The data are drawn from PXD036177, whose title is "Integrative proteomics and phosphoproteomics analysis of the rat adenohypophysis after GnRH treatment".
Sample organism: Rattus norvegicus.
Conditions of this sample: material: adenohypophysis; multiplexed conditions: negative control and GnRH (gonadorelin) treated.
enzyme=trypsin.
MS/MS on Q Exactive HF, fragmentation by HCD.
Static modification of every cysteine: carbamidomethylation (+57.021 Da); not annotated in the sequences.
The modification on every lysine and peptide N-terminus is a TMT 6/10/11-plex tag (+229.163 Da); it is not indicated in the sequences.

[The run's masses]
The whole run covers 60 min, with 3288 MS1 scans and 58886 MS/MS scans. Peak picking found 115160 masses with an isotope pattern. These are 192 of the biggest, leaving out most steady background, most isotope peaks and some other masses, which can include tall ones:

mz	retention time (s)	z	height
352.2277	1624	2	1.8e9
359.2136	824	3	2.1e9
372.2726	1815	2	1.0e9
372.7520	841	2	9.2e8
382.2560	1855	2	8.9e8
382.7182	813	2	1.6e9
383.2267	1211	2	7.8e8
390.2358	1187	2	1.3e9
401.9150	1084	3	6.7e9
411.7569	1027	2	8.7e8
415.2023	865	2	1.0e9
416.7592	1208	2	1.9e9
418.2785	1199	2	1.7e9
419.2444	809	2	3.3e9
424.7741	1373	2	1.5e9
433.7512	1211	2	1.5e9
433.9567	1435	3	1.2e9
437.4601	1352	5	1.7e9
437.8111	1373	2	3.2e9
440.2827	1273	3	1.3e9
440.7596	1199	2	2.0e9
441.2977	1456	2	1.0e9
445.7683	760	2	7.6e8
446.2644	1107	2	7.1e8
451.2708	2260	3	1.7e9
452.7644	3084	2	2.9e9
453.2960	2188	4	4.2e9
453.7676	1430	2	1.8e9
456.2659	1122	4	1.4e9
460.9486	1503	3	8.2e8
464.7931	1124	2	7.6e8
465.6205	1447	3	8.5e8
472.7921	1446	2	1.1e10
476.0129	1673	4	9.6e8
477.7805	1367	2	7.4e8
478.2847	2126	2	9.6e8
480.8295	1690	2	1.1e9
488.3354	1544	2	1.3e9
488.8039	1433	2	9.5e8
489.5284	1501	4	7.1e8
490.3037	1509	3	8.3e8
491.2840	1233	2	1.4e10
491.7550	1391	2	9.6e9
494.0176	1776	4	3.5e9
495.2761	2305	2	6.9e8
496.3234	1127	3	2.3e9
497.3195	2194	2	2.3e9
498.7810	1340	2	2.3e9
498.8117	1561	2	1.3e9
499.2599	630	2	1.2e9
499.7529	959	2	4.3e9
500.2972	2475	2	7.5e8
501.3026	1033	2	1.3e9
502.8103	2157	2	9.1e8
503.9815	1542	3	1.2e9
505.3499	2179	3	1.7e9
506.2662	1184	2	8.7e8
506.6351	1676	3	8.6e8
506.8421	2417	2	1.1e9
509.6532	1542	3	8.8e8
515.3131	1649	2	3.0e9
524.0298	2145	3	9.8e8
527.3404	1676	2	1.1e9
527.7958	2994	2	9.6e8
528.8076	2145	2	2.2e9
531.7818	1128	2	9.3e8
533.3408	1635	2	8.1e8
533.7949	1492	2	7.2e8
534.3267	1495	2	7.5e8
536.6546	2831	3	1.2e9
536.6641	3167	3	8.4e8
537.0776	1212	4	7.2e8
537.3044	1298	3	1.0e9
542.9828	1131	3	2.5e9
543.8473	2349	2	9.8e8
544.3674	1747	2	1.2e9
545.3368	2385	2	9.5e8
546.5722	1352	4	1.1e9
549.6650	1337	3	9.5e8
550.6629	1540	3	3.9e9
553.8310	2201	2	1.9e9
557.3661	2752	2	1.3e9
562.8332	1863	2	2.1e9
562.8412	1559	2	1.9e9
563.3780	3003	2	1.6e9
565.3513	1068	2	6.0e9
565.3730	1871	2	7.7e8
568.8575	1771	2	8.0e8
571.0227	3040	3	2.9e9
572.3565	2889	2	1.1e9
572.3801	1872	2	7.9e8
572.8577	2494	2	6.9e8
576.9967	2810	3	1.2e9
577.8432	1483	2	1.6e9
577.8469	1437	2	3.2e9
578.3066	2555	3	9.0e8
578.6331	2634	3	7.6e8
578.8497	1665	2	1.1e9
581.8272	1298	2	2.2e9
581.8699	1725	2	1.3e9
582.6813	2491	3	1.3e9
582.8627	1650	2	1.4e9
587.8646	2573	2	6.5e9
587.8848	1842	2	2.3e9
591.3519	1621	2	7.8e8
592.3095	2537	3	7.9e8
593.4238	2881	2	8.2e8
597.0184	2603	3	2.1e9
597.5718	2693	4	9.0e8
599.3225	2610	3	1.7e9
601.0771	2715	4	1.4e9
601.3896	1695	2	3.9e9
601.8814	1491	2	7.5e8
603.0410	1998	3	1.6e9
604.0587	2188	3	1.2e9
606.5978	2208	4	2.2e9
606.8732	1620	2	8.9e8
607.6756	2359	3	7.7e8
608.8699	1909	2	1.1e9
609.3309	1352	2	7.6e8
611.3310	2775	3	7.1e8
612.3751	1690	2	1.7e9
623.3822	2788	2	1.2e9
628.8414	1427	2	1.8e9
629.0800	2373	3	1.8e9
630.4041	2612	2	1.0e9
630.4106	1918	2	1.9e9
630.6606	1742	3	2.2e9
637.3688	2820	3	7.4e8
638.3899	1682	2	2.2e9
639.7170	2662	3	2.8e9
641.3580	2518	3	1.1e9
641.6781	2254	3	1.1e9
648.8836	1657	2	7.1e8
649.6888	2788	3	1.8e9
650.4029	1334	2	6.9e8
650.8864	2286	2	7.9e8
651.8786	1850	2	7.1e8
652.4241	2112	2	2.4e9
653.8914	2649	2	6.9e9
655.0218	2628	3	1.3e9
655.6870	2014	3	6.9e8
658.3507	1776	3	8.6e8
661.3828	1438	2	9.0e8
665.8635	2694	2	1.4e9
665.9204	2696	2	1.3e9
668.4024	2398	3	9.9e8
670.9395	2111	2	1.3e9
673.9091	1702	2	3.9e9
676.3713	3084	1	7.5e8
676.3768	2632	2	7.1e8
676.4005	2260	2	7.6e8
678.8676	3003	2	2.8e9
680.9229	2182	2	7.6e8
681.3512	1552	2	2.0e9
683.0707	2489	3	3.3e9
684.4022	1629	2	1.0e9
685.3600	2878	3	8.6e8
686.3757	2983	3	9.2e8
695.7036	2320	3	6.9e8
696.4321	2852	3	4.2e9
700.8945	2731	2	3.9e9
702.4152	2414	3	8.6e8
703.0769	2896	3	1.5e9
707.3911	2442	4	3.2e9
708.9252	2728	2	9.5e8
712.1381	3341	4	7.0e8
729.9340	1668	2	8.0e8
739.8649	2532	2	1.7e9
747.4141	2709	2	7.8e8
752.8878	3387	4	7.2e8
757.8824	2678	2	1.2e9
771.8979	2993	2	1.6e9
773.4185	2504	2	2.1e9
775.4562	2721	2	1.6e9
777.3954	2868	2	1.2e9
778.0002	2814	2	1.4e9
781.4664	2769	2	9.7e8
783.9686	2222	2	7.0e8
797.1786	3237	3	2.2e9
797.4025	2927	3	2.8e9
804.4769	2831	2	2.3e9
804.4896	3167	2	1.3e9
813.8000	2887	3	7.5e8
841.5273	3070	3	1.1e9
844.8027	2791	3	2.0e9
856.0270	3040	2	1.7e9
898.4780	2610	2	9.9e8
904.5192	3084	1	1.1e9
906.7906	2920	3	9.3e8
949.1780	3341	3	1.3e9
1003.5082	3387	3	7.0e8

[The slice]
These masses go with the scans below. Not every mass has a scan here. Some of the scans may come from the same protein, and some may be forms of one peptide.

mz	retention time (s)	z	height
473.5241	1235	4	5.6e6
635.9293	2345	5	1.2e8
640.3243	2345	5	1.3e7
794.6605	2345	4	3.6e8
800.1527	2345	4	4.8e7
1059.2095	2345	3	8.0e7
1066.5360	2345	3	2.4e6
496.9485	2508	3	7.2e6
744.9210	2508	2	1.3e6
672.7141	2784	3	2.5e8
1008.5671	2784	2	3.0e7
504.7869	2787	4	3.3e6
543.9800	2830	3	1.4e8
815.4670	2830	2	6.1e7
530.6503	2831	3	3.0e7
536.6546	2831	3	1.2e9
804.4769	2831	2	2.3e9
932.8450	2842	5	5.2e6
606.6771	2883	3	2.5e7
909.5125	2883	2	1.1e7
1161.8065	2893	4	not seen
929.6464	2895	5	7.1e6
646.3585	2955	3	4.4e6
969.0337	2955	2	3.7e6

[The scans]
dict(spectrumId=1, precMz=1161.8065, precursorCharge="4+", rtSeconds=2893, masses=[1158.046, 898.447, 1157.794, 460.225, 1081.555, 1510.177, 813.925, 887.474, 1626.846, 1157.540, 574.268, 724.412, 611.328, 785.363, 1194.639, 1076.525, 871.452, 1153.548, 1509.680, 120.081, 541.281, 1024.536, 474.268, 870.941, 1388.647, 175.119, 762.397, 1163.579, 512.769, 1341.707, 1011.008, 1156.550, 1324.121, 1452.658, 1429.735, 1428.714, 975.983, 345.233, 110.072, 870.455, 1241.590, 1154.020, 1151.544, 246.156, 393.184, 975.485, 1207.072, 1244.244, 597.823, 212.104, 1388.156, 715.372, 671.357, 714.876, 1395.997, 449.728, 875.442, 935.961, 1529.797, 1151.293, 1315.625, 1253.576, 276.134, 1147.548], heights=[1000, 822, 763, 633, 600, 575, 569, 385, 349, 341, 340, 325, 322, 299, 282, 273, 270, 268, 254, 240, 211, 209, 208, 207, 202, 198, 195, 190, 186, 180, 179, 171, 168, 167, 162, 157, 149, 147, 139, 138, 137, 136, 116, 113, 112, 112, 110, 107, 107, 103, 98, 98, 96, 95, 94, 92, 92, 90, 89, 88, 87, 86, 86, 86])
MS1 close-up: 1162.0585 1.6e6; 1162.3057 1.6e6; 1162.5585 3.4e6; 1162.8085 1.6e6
Best match: DDNPNLPPFQRPEAEAMCTSFQENPTSFLGHYLHEVAR - very high
Marked peaks: 110.07 imm H, 120.08 imm F, 175.12 y1+, 212.10 int. NP, 246.16 y2+, 276.13 int. FQ, 460.23 b2+, 474.27 y4+, 512.77 y8++, 541.28 y9++, 574.27 b3+, 597.82 y10++, 611.33 y5+, 671.36 y11++, 714.88 y12++, 715.37 y12++ iso1, 724.41 y6+, 762.40 b11++, 785.36 b5+, 813.93 y14++, 870.46 y7-NH3+, 870.94 y15++, 875.44 b13++, 887.47 y7+, 898.45 b6+, 975.49 b15++, 975.98 b15++ iso1, 1011.01 b16++, 1024.54 y8+, 1076.53 b17++, 1081.56 y9+, 1156.55 b18++, 1157.54 precursor-NH3++++, 1157.79 precursor-NH3++++ iso1, 1158.05 precursor-NH3++++ iso2, 1194.64 y10+, 1207.07 b19++, 1324.12 b21++, 1341.71 y11+, 1388.16 b22++, 1388.65 b22++ iso1, 1452.66 b23++, 1509.68 b24++, 1510.18 b24++ iso1, 1529.80 y13+, 1626.85 y14+

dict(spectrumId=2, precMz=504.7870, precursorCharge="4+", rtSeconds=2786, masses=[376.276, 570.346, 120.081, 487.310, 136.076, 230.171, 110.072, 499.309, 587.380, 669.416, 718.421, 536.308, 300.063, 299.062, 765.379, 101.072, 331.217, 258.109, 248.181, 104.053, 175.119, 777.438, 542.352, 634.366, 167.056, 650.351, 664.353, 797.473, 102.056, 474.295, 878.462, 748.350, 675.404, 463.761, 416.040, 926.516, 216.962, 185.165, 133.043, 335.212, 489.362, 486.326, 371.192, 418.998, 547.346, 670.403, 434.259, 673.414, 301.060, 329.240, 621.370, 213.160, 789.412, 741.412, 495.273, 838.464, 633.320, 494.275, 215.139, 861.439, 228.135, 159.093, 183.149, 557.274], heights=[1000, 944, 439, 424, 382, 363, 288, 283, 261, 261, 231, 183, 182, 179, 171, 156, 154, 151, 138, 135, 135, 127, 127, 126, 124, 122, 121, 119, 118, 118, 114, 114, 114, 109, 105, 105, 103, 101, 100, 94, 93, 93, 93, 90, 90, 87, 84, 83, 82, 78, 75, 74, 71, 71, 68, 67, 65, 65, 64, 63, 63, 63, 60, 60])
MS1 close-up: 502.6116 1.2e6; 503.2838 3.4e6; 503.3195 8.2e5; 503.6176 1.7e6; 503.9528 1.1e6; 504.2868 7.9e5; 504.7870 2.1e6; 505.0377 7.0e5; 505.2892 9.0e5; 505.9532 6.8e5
Best match: TPAAVQELVLDNCK - very high
Marked peaks: 101.07 imm Q, 102.06 imm E, 133.04 imm C(cam), 230.17 tag ion, 331.22 b1+, 371.19 int. QEL, 376.28 y1+, 499.31 b3+, 536.31 y2+, 542.35 a4+, 570.35 b4+, 633.32 y3-NH3+, 650.35 y3+, 669.42 b5+, 748.35 y4-NH3+, 765.38 y4+, 797.47 b6+, 861.44 y5-NH3+, 878.46 y5+, 926.52 b7+

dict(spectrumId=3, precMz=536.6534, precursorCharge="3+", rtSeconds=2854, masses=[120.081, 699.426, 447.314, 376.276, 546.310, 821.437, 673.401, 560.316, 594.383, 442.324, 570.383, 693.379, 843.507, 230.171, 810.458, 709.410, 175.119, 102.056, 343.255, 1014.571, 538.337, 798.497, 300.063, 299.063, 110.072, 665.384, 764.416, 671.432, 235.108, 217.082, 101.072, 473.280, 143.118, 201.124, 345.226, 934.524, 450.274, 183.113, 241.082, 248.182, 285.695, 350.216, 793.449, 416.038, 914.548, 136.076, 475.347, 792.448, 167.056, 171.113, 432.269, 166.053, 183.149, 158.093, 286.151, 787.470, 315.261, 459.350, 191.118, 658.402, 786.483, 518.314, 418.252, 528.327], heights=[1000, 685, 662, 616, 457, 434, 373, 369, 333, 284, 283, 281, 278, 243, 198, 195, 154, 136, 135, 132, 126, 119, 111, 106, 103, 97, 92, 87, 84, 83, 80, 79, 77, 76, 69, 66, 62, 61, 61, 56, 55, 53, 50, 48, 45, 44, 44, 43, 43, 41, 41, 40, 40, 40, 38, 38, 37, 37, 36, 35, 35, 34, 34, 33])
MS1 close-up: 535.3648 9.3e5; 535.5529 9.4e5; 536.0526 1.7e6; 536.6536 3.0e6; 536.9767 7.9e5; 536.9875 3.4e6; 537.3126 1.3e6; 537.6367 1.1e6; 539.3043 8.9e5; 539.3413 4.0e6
Best match: LVQEVTDFAK - very high
Marked peaks: 101.07 imm Q, 102.06 imm E, 120.08 imm F, 183.11 int. VT-H2O, 201.12 int. VT, 217.08 int. TD, 230.17 tag ion, 315.26 a1+, 343.26 b1+, 376.28 y1+, 442.32 b2+, 447.31 y2+, 570.38 b3+, 594.38 y3+, 671.43 a4+, 699.43 b4+, 709.41 y4+, 792.45 y5-H2O+, 798.50 b5+, 810.46 y5+, 1014.57 b7+

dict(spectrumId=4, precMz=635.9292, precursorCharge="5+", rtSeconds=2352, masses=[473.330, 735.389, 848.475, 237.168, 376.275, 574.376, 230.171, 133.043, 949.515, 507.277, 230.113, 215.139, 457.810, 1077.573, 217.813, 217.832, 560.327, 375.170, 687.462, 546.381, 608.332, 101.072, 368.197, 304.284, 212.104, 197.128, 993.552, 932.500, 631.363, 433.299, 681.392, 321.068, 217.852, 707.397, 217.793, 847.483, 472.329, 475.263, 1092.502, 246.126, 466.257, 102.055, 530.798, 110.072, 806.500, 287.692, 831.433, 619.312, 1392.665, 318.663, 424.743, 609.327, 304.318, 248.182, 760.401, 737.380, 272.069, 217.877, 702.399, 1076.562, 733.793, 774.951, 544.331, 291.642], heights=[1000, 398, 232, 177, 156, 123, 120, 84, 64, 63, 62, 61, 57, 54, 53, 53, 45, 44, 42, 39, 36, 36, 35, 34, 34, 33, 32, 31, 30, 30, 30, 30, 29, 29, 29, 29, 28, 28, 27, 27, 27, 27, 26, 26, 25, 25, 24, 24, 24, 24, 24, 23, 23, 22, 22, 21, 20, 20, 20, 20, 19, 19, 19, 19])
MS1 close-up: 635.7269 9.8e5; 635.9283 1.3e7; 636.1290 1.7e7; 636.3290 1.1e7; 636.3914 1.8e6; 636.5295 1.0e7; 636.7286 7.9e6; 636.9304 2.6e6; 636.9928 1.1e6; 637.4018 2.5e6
Best match: YNEVLTQCCTESDKAACLTPK - very high
Marked peaks: 101.07 imm Q, 102.06 imm E, 133.04 imm C(cam), 197.13 int. LT-H2O, 212.10 int. TQ-H2O, 215.14 int. LT, 230.11 int. TQ, 230.17 tag ion, 237.17 y2++, 287.69 y3++, 321.07 int. CC, 375.17 int. CLT, 376.28 y1+, 473.33 y2+, 507.28 b2+, 544.33 int. DKA, 560.33 int. SDK, 574.38 y3+, 608.33 a3+, 631.36 int. SDKA, 687.46 y4+, 707.40 a4+, 735.39 b4+, 774.95 y10++, 847.48 y5+, 848.48 b5+, 932.50 b6-NH3+, 949.52 b6+, 1077.57 b7+

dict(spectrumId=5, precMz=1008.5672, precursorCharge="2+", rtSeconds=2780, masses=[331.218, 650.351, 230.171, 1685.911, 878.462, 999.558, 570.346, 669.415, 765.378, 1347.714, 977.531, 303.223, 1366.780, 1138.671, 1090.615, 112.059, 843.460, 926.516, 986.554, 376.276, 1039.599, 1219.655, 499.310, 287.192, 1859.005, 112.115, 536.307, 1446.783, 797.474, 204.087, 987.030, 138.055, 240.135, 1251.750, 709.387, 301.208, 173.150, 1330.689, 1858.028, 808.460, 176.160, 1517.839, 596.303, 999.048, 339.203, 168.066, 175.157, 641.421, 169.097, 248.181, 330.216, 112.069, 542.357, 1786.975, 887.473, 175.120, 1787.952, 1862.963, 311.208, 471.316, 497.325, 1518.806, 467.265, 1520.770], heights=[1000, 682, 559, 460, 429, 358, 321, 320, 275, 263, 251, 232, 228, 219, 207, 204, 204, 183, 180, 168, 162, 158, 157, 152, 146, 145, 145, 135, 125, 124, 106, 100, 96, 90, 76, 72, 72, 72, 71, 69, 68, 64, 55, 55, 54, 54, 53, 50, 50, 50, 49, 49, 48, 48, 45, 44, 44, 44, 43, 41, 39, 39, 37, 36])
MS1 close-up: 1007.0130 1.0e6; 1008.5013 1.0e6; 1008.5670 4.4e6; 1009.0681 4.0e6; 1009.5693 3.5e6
The same neutral mass as scan 2, in a different charge state and at about the same time. The peaks in common include that scan's b5+, b6+, b7+, y1+, y2+, y3+, y4+ and y5+.
Best match: TPAAVQELVLDNCK - very high
Marked peaks: 169.10 int. PA, 230.17 tag ion, 240.14 int. PAA, 303.22 a1+, 331.22 b1+, 339.20 int. PAAV, 376.28 y1+, 467.27 int. PAAVQ, 471.32 a3+, 499.31 b3+, 536.31 y2+, 570.35 b4+, 596.30 int. PAAVQE, 641.42 a5+, 650.35 y3+, 669.42 b5+, 765.38 y4+, 797.47 b6+, 843.46 y13++, 878.46 y5+, 926.52 b7+, 977.53 y6+, 999.56 precursor-H2O++, 1039.60 b8+, 1090.62 y7+, 1138.67 b9+, 1219.66 y8+, 1251.75 b10+, 1330.69 y9-NH3+, 1347.71 y9+, 1366.78 b11+, 1446.78 y10+, 1685.91 y13+

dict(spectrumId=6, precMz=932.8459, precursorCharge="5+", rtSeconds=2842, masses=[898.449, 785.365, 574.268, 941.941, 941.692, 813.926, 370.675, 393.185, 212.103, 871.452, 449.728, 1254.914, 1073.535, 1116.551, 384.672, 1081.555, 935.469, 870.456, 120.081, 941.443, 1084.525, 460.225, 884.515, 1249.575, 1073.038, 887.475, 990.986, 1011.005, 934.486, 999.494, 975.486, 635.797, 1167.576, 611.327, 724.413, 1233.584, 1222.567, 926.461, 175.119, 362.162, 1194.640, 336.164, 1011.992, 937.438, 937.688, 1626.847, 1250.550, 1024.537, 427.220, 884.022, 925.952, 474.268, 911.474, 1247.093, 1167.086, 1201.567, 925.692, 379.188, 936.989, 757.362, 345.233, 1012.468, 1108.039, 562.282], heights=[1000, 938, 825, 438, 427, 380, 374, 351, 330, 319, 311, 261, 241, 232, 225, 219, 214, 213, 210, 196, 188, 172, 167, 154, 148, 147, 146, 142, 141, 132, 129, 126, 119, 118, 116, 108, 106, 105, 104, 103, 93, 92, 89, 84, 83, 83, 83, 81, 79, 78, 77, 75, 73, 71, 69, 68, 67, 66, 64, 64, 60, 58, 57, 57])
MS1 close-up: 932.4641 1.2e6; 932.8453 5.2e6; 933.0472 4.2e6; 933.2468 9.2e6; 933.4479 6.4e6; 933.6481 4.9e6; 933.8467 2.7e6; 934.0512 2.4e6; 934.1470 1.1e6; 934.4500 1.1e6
Compared with scan 1, this peptide measures about 16.00 Da heavier. Shared peaks include scan 1's y5+, y6+, y7+, y8+, y9+, y10+, y14+ and y14++. Shifted by that mass, divided by the ion's charge: that scan's b17++ to 1084.53.
Best match: DDNPNLPPFQRPEAEAM[+15.9949]CTSFQENPTSFLGHYLHEVAR - very high
Marked peaks: 120.08 imm F, 175.12 y1+, 212.10 int. NP, 460.23 b2+, 474.27 y4+, 574.27 b3+, 611.33 y5+, 724.41 y6+, 785.37 b5+, 813.93 y14++, 870.46 y7-NH3+, 887.48 y7+, 898.45 b6+, 926.46 y16-H2O++, 935.47 y16++, 975.49 b15++, 990.99 y17-NH3++, 999.49 y17++, 1011.01 b16++, 1024.54 y8+, 1073.04 y18++, 1073.54 y18++ iso1, 1081.56 y9+, 1084.53 b17++, 1108.04 y19-NH3++, 1116.55 y19++, 1194.64 y10+, 1222.57 y31+++, 1247.09 y21++, 1249.58 b20-H2O++, 1254.91 y32+++, 1626.85 y14+

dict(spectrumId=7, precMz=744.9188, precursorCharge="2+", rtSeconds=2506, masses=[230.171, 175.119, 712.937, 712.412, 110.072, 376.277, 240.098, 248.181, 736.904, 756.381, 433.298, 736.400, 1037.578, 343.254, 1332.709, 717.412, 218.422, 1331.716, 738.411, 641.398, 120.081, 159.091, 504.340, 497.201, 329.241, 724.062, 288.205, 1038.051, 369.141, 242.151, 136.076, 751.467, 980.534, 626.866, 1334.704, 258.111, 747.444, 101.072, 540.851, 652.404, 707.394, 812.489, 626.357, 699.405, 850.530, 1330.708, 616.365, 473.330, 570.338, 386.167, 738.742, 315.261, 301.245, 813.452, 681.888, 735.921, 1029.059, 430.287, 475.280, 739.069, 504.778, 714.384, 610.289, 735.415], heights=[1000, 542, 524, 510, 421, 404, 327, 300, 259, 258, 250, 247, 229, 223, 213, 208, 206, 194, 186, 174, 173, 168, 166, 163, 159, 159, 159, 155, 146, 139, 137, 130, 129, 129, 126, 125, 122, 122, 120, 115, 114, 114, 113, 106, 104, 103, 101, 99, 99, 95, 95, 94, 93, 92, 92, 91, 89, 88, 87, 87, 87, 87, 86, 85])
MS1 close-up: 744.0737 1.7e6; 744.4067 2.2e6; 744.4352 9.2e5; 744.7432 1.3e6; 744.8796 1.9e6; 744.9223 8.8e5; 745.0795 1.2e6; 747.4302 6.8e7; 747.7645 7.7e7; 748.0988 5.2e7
Best match: NNQLLHFAFR - moderate
Marked peaks: 101.07 imm Q, 110.07 imm H, 120.08 imm F, 175.12 y1+, 230.17 tag ion, 475.28 b6++, 699.41 b4+, 735.92 precursor-H2O++, 736.40 precursor-NH3++, 736.90 precursor-NH3++ iso1, 812.49 b5+

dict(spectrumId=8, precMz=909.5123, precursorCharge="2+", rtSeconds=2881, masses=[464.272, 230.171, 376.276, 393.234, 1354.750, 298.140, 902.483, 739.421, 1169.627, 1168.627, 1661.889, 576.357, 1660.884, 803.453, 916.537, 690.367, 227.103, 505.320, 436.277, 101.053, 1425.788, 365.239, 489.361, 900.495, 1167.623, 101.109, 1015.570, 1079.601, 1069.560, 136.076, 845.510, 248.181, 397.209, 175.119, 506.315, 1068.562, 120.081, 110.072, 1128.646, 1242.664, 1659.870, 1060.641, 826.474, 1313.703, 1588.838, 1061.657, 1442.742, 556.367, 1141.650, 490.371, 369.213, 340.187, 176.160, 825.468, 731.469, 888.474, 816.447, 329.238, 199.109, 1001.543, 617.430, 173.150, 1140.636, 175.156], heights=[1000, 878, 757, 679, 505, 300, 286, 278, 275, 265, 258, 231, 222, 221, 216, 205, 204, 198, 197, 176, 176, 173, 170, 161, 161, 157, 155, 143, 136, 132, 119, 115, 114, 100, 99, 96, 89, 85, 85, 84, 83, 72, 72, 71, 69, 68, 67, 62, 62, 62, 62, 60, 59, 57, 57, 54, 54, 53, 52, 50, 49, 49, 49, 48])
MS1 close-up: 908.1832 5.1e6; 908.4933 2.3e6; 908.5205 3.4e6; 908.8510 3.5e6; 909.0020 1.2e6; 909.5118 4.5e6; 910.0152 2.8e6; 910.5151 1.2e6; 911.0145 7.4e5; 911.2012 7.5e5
Best match: YAPELLYYAEK - very high
Marked peaks: 136.08 imm Y, 199.11 int. PE-CO, 227.10 int. PE, 230.17 tag ion, 298.14 int. APE, 340.19 int. PEL, 365.24 a1+, 376.28 y1+, 393.23 b1+, 436.28 a2+, 464.27 b2+, 505.32 y2+, 576.36 y3+, 690.37 b4+, 739.42 y4+, 803.45 b5+, 902.48 y5+, 916.54 b6+, 1015.57 y6+, 1079.60 b7+, 1128.65 y7+, 1242.66 b8+, 1313.70 b9+, 1354.75 y9+, 1425.79 y10+, 1442.74 b10+

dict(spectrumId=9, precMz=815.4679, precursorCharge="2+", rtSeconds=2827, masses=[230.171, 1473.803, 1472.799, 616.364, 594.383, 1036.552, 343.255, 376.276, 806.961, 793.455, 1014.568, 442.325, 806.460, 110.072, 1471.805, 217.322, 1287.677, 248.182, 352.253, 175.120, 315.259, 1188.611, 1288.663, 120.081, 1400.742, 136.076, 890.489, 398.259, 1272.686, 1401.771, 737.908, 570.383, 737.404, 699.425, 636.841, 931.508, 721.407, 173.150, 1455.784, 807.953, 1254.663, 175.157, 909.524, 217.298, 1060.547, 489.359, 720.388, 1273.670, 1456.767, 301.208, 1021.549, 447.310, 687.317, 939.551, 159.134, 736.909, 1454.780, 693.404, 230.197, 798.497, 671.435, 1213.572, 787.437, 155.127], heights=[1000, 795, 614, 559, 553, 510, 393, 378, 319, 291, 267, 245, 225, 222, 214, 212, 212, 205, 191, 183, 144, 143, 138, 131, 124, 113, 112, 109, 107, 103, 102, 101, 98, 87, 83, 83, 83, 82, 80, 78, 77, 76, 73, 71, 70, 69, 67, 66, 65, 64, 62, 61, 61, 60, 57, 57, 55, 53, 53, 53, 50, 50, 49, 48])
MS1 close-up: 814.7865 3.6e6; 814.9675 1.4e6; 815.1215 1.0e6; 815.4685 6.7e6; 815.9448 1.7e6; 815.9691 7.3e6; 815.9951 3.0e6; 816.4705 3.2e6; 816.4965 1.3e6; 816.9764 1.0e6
Relative to scan 3, the neutral mass is about 21.98 Da heavier. Recurring here: scan 3's b1+, b2+, b3+, b4+, b5+, y1+, y2+ and y3+. Shifted by that mass: that scan's b7+ to 1036.55.
Best match: LVQEVTDFAK plus a sodium ion in place of a proton (+21.982 Da), site not determined - high
Marked peaks: 120.08 imm F, 230.17 tag ion, 315.26 a1+, 343.26 b1+, 376.28 y1+, 442.33 b2+, 447.31 y2+, 570.38 b3+, 594.38 y3+, 671.44 a4+, 699.43 b4+, 798.50 b5+, 806.46 precursor-H2O++, 806.96 precursor-NH3++, 931.51 y6+, 1036.55 b7+, 1060.55 y7+, 1188.61 y8+, 1254.66 b9+, 1287.68 y9+

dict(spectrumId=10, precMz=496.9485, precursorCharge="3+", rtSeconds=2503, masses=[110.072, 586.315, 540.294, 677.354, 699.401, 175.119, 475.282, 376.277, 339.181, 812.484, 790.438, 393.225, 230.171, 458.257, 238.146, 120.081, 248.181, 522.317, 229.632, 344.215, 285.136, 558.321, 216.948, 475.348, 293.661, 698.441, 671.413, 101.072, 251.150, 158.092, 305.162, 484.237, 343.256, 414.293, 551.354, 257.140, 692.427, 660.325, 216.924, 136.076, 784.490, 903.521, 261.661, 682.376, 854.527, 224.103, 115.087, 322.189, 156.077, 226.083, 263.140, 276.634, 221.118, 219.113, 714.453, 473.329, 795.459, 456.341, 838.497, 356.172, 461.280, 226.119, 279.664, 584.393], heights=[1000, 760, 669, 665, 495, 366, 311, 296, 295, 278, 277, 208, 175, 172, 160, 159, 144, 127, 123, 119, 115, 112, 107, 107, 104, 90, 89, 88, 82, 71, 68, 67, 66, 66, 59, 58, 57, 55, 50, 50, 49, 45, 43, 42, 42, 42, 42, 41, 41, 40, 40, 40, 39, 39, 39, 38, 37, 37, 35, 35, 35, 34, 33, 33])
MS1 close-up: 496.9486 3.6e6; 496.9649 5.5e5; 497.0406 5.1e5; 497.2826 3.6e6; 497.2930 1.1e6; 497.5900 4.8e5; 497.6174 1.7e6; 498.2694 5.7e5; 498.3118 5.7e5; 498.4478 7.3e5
Best match: NNQLLHFAFR - very high
Marked peaks: 101.07 imm Q, 110.07 imm H, 120.08 imm F, 158.09 y1-NH3+, 175.12 y1+, 219.11 int. FA, 230.17 tag ion, 251.15 int. LH, 257.14 int. HF-CO, 285.14 int. HF, 305.16 y2-NH3+, 322.19 y2+, 339.18 y5++, 344.22 b1+, 356.17 int. HFA, 393.23 y3+, 458.26 b2+, 540.29 y4+, 558.32 a3+, 586.32 b3+, 660.33 y5-NH3+, 677.35 y5+, 682.38 b4-NH3+, 699.40 b4+, 784.49 a5+, 790.44 y6+, 795.46 b5-NH3+, 812.48 b5+, 903.52 y7+
Further peaks fit a co-eluting peptide: ILQGGVGIPHIR [z=3] - 456.34 b2+, 522.32 y4+, 692.43 y6+, 698.44 b5+, 854.53 b7+

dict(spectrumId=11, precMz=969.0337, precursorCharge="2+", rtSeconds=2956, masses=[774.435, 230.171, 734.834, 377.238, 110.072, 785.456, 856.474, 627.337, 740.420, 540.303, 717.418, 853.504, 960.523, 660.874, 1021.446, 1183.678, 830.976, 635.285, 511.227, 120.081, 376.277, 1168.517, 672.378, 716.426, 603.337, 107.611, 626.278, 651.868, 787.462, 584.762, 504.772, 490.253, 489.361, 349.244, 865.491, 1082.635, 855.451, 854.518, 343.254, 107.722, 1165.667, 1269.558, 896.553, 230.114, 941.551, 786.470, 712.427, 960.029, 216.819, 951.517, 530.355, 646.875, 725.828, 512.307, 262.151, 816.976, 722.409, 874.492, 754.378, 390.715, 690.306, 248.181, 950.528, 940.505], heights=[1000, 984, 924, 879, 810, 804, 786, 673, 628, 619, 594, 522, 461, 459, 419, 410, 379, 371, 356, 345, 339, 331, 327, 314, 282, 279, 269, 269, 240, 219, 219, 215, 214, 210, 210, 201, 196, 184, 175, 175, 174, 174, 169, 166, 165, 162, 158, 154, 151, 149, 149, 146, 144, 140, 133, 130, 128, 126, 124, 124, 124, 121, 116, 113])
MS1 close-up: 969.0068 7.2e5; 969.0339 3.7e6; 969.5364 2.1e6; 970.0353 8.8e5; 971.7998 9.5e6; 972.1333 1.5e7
Best match: LAEELPSLTHLNLSGN - very high
Marked peaks: 110.07 imm H, 230.17 tag ion, 343.25 b1+, 651.87 b10-H2O++, 660.87 b10++, 672.38 b4+, 717.42 b11++, 754.38 y7+, 774.44 b12++, 785.46 b5+, 830.98 b13++, 865.49 b14-H2O++, 874.49 b14++, 960.03 precursor-H2O++, 960.52 precursor-NH3++, 1082.64 b8+, 1165.67 b9-H2O+, 1183.68 b9+

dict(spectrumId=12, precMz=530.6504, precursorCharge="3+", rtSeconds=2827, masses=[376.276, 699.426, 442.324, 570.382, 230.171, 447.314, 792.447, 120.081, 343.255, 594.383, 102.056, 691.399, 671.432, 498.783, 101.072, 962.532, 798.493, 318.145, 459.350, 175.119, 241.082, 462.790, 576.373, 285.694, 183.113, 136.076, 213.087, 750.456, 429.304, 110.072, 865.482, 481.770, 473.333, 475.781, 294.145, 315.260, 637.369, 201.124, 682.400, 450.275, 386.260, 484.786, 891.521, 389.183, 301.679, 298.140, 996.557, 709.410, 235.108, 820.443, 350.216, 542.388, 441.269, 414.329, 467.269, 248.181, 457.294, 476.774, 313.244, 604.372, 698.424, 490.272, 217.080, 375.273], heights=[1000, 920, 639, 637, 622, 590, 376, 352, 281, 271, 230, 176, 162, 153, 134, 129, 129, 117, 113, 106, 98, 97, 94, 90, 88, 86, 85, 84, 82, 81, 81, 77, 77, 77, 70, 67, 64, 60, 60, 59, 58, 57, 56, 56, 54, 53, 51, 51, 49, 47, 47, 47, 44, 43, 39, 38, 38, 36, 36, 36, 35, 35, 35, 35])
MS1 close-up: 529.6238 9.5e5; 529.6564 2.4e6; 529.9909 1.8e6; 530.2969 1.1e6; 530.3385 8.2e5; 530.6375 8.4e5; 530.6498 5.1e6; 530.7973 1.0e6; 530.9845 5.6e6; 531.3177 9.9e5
Against scan 3, this peptide measures about 18.01 Da lighter. The peaks in common include scan 3's b2+, b3+, b4+, b5+, y1+, y2+, y3+ and y4+. Shifted by that mass: scan 3's b7+ to 996.56, y5+ to 792.45.
Best match: LVQEVT[-18.0106]DFAK - moderate; else LVQEVTD[-18.0106]FAK - very low
Marked peaks (first sequence): 101.07 imm Q, 102.06 imm E, 120.08 imm F, 183.11 int. VT[-18.0106], 230.17 tag ion, 298.14 int. VT[-18.0106]D, 315.26 a1+, 343.26 b1+, 376.28 y1+, 414.33 a2+, 429.30 y2-H2O+, 442.32 b2+, 447.31 y2+, 542.39 a3+, 570.38 b3+, 576.37 y3-H2O+, 594.38 y3+, 671.43 a4+, 682.40 b4-NH3+, 691.40 y4-H2O+, 699.43 b4+, 709.41 y4+, 792.45 y5+, 798.49 b5+, 891.52 y6+, 996.56 b7+

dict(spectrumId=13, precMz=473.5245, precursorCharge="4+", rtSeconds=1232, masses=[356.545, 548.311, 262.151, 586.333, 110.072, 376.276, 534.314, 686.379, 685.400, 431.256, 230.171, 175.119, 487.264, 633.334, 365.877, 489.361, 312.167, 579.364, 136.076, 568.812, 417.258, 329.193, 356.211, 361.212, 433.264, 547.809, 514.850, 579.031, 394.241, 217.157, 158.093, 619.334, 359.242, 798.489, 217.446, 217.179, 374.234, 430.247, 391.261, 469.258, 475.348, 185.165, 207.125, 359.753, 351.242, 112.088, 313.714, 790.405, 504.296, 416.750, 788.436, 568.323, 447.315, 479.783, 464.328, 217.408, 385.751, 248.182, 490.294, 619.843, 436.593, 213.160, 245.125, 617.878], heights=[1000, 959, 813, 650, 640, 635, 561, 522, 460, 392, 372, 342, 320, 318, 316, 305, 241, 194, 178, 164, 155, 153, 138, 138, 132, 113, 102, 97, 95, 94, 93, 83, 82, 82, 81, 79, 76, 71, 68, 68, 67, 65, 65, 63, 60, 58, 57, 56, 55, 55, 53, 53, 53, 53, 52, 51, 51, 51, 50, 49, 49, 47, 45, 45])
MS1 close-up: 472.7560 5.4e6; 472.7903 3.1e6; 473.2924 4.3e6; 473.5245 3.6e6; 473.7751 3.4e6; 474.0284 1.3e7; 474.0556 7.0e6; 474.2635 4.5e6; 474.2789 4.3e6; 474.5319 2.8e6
Best match: KCPYEEHIK - very high
Marked peaks: 110.07 imm H, 136.08 imm Y, 230.17 tag ion, 313.71 y3++, 374.23 b2++, 376.28 y1+, 489.36 y2+, 504.30 b4++, 568.81 b5++, 633.33 b6++

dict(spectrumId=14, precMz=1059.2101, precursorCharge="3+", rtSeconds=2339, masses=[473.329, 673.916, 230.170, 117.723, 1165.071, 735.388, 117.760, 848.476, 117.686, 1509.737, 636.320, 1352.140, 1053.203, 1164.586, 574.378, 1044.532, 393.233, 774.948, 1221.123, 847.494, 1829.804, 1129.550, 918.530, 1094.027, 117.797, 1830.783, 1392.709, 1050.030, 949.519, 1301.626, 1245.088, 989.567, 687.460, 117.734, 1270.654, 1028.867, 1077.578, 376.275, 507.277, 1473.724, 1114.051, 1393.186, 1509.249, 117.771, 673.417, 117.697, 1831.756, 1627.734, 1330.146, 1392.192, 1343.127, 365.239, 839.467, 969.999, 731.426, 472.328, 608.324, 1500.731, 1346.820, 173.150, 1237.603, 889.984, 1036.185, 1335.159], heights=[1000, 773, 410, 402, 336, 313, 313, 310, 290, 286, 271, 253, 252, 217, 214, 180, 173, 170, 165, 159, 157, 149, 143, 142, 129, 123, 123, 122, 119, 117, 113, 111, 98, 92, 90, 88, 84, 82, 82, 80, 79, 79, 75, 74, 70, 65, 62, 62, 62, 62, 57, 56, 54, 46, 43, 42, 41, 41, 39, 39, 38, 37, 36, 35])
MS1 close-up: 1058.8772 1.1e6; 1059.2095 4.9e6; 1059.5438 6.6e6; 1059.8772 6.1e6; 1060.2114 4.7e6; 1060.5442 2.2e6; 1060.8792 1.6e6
The same neutral mass as scan 4, in a different charge state and at about the same time. Recurring here: scan 4's b6+, b7+, y1+, y2+, y3+, y4+, y5+ and y10++.
Best match: YNEVLTQCCTESDKAACLTPK - very high
Marked peaks: 230.17 tag ion, 365.24 a1+, 376.28 y1+, 393.23 b1+, 473.33 y2+, 507.28 b2+, 574.38 y3+, 608.32 a3+, 636.32 b3+, 673.92 y8++, 687.46 y4+, 731.43 y9++, 735.39 b4+, 774.95 y10++, 839.47 y11++, 847.49 y5+, 848.48 b5+, 889.98 y12++, 918.53 y6+, 949.52 b6+, 970.00 y13++, 989.57 y7+, 1050.03 y14++, 1053.20 precursor-H2O+++, 1077.58 b7+, 1094.03 b14++, 1114.05 y15++, 1129.55 b15++, 1164.59 y16++, 1165.07 b16++, 1221.12 y17++, 1237.60 b8+, 1245.09 b17++, 1270.65 y18++, 1301.63 b18++, 1335.16 y19++, 1343.13 b19-H2O++, 1346.82 y8+, 1352.14 b19++, 1392.19 y20++, 1627.73 b11+, 1829.80 b13+

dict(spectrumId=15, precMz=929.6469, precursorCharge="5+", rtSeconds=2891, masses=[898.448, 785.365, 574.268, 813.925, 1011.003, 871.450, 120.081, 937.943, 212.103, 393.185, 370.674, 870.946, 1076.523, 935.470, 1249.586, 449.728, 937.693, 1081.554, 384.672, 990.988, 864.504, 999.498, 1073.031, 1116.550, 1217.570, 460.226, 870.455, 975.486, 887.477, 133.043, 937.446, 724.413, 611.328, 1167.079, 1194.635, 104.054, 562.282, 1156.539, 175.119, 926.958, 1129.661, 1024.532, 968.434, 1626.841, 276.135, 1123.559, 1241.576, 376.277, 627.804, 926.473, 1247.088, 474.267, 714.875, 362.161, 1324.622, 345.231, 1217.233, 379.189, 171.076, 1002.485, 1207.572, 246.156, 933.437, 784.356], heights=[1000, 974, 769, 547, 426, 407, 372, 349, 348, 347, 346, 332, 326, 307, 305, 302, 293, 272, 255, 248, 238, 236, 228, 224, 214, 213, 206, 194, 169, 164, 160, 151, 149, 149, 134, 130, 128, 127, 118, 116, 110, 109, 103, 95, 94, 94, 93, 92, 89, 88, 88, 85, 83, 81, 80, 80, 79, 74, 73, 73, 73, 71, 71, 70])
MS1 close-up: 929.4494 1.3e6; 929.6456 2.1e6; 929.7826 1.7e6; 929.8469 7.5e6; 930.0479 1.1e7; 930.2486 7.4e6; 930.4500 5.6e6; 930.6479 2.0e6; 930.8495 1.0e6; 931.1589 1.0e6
The same neutral mass as scan 1, in a different charge state and at about the same time. The peaks in common include that scan's y7+, y8+, y9+, y10+, y12++, y14+, y14++ and y15++.
Best match: DDNPNLPPFQRPEAEAMCTSFQENPTSFLGHYLHEVAR - very high
Marked peaks: 104.05 imm M, 120.08 imm F, 133.04 imm C(cam), 175.12 y1+, 212.10 int. NP, 246.16 y2+, 276.14 int. FQ, 460.23 b2+, 474.27 y4+, 574.27 b3+, 611.33 y5+, 714.88 y12++, 724.41 y6+, 785.37 b5+, 813.93 y14++, 870.46 y7-NH3+, 870.95 y15++, 871.45 y15++ iso1, 887.48 y7+, 898.45 b6+, 926.96 y16-NH3++, 935.47 y16++, 975.49 b15++, 990.99 y17-NH3++, 999.50 y17++, 1002.49 b16-NH3++, 1011.00 b16++, 1024.53 y8+, 1073.03 y18++, 1076.52 b17++, 1081.55 y9+, 1116.55 y19++, 1156.54 b18++, 1167.08 y20++, 1194.64 y10+, 1217.23 y31+++, 1217.57 y31+++ iso1, 1241.58 b20-H2O++, 1247.09 y21++, 1249.59 y32+++, 1626.84 y14+

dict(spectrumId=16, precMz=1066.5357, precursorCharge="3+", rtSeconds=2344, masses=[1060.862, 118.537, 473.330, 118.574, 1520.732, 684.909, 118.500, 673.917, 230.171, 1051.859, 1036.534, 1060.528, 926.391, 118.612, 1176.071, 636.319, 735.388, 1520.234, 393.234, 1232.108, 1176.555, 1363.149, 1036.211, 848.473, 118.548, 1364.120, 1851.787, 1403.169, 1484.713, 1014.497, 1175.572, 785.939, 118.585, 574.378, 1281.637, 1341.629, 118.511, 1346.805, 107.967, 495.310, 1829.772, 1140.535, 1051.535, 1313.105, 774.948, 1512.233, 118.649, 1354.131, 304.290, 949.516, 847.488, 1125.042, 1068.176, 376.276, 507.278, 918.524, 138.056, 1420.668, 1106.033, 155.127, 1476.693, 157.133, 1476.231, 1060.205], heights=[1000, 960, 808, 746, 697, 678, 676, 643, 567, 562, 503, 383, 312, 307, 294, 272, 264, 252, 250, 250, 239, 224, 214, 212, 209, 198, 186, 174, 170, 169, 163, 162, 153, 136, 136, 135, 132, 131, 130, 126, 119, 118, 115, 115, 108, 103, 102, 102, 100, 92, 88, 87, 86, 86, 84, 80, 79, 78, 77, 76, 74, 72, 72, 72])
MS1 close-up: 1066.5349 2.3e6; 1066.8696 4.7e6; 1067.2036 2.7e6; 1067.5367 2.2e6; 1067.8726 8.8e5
Against scan 4, this peptide measures about 21.98 Da heavier. Shared peaks include scan 4's b2+, b4+, b5+, b6+, y1+, y2+, y3+ and y5+. Moved by the same mass, divided by the ion's charge: scan 4's y10++ to 785.94.
Best match: YNEVLTQCCTESDKAACLTPK, carrying a sodium ion in place of a proton (+21.982 Da) at an undetermined site - high
Marked peaks: 230.17 tag ion, 376.28 y1+, 393.23 b1+, 473.33 y2+, 507.28 b2+, 574.38 y3+, 636.32 b3+, 673.92 y8++, 735.39 b4+, 785.94 y10++, 847.49 y5+, 848.47 b5+, 918.52 y6+, 949.52 b6+, 1060.53 precursor-H2O+++, 1060.86 precursor-NH3+++, 1125.04 y15++, 1140.54 b15++, 1175.57 y16++, 1176.07 b16++, 1232.11 y17++, 1281.64 y18++, 1354.13 b19-H2O++, 1363.15 b19++, 1403.17 y20++, 1851.79 b13+

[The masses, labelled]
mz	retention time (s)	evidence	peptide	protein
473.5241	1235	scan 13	KCPYEEHIK	Alb
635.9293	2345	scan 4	YNEVLTQCCTESDKAACLTPK	Alb
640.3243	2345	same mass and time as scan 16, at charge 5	YNEVLTQCCTESDKAACLTPK with a sodium ion in place of a proton (+21.982 Da); the site is not settled	Alb
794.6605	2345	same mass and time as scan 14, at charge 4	YNEVLTQCCTESDKAACLTPK	Alb
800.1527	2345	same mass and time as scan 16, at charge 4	YNEVLTQCCTESDKAACLTPK + a sodium ion in place of a proton (+21.982 Da) (site open)	Alb
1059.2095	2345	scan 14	YNEVLTQCCTESDKAACLTPK	Alb
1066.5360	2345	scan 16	YNEVLTQCCTESDKAACLTPK and a sodium ion in place of a proton (+21.982 Da), position not fixed by the fragments	Alb
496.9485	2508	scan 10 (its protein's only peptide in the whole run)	NNQLLHFAFR	Rogdi (rests on one peptide)
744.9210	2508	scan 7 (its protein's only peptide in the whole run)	NNQLLHFAFR (uncertain)	Rogdi, if the peptide is right (rests on one peptide)
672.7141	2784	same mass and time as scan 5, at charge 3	TPAAVQELVLDNCK	Anp32b
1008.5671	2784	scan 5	TPAAVQELVLDNCK	Anp32b
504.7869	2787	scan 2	TPAAVQELVLDNCK	Anp32b
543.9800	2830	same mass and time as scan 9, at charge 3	LVQEVTDFAK and a sodium ion in place of a proton (+21.982 Da), position not fixed by the fragments	Alb
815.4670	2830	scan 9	LVQEVTDFAK, carrying a sodium ion in place of a proton (+21.982 Da) at an undetermined site	Alb
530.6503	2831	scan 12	LVQEVT[-18.0106]DFAK (site uncertain)	Alb
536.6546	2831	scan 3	LVQEVTDFAK	Alb
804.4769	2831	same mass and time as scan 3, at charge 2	LVQEVTDFAK	Alb
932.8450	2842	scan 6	DDNPNLPPFQRPEAEAM[+15.9949]CTSFQENPTSFLGHYLHEVAR	Alb
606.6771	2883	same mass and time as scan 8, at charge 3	YAPELLYYAEK	Alb
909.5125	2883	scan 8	YAPELLYYAEK	Alb
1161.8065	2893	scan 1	DDNPNLPPFQRPEAEAMCTSFQENPTSFLGHYLHEVAR	Alb
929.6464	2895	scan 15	DDNPNLPPFQRPEAEAMCTSFQENPTSFLGHYLHEVAR	Alb
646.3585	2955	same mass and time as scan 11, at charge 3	LAEELPSLTHLNLSGN	Anp32b
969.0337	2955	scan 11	LAEELPSLTHLNLSGN	Anp32b

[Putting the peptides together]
- Scans 1, 3, 4, 6, 8, 9, 12, 13, 14, 15 and 16: 5 peptides of Albumin (Alb, P02770). These scans cover residues 57-75, 131-168 and 174-205 of its 608 residues.
- Scans 2, 5 and 11: 2 peptides of Acidic leucine-rich nuclear phosphoprotein 32 family member B (Anp32b, Q9EST6). These scans cover residues 15-28 and 83-98 of its 272 residues.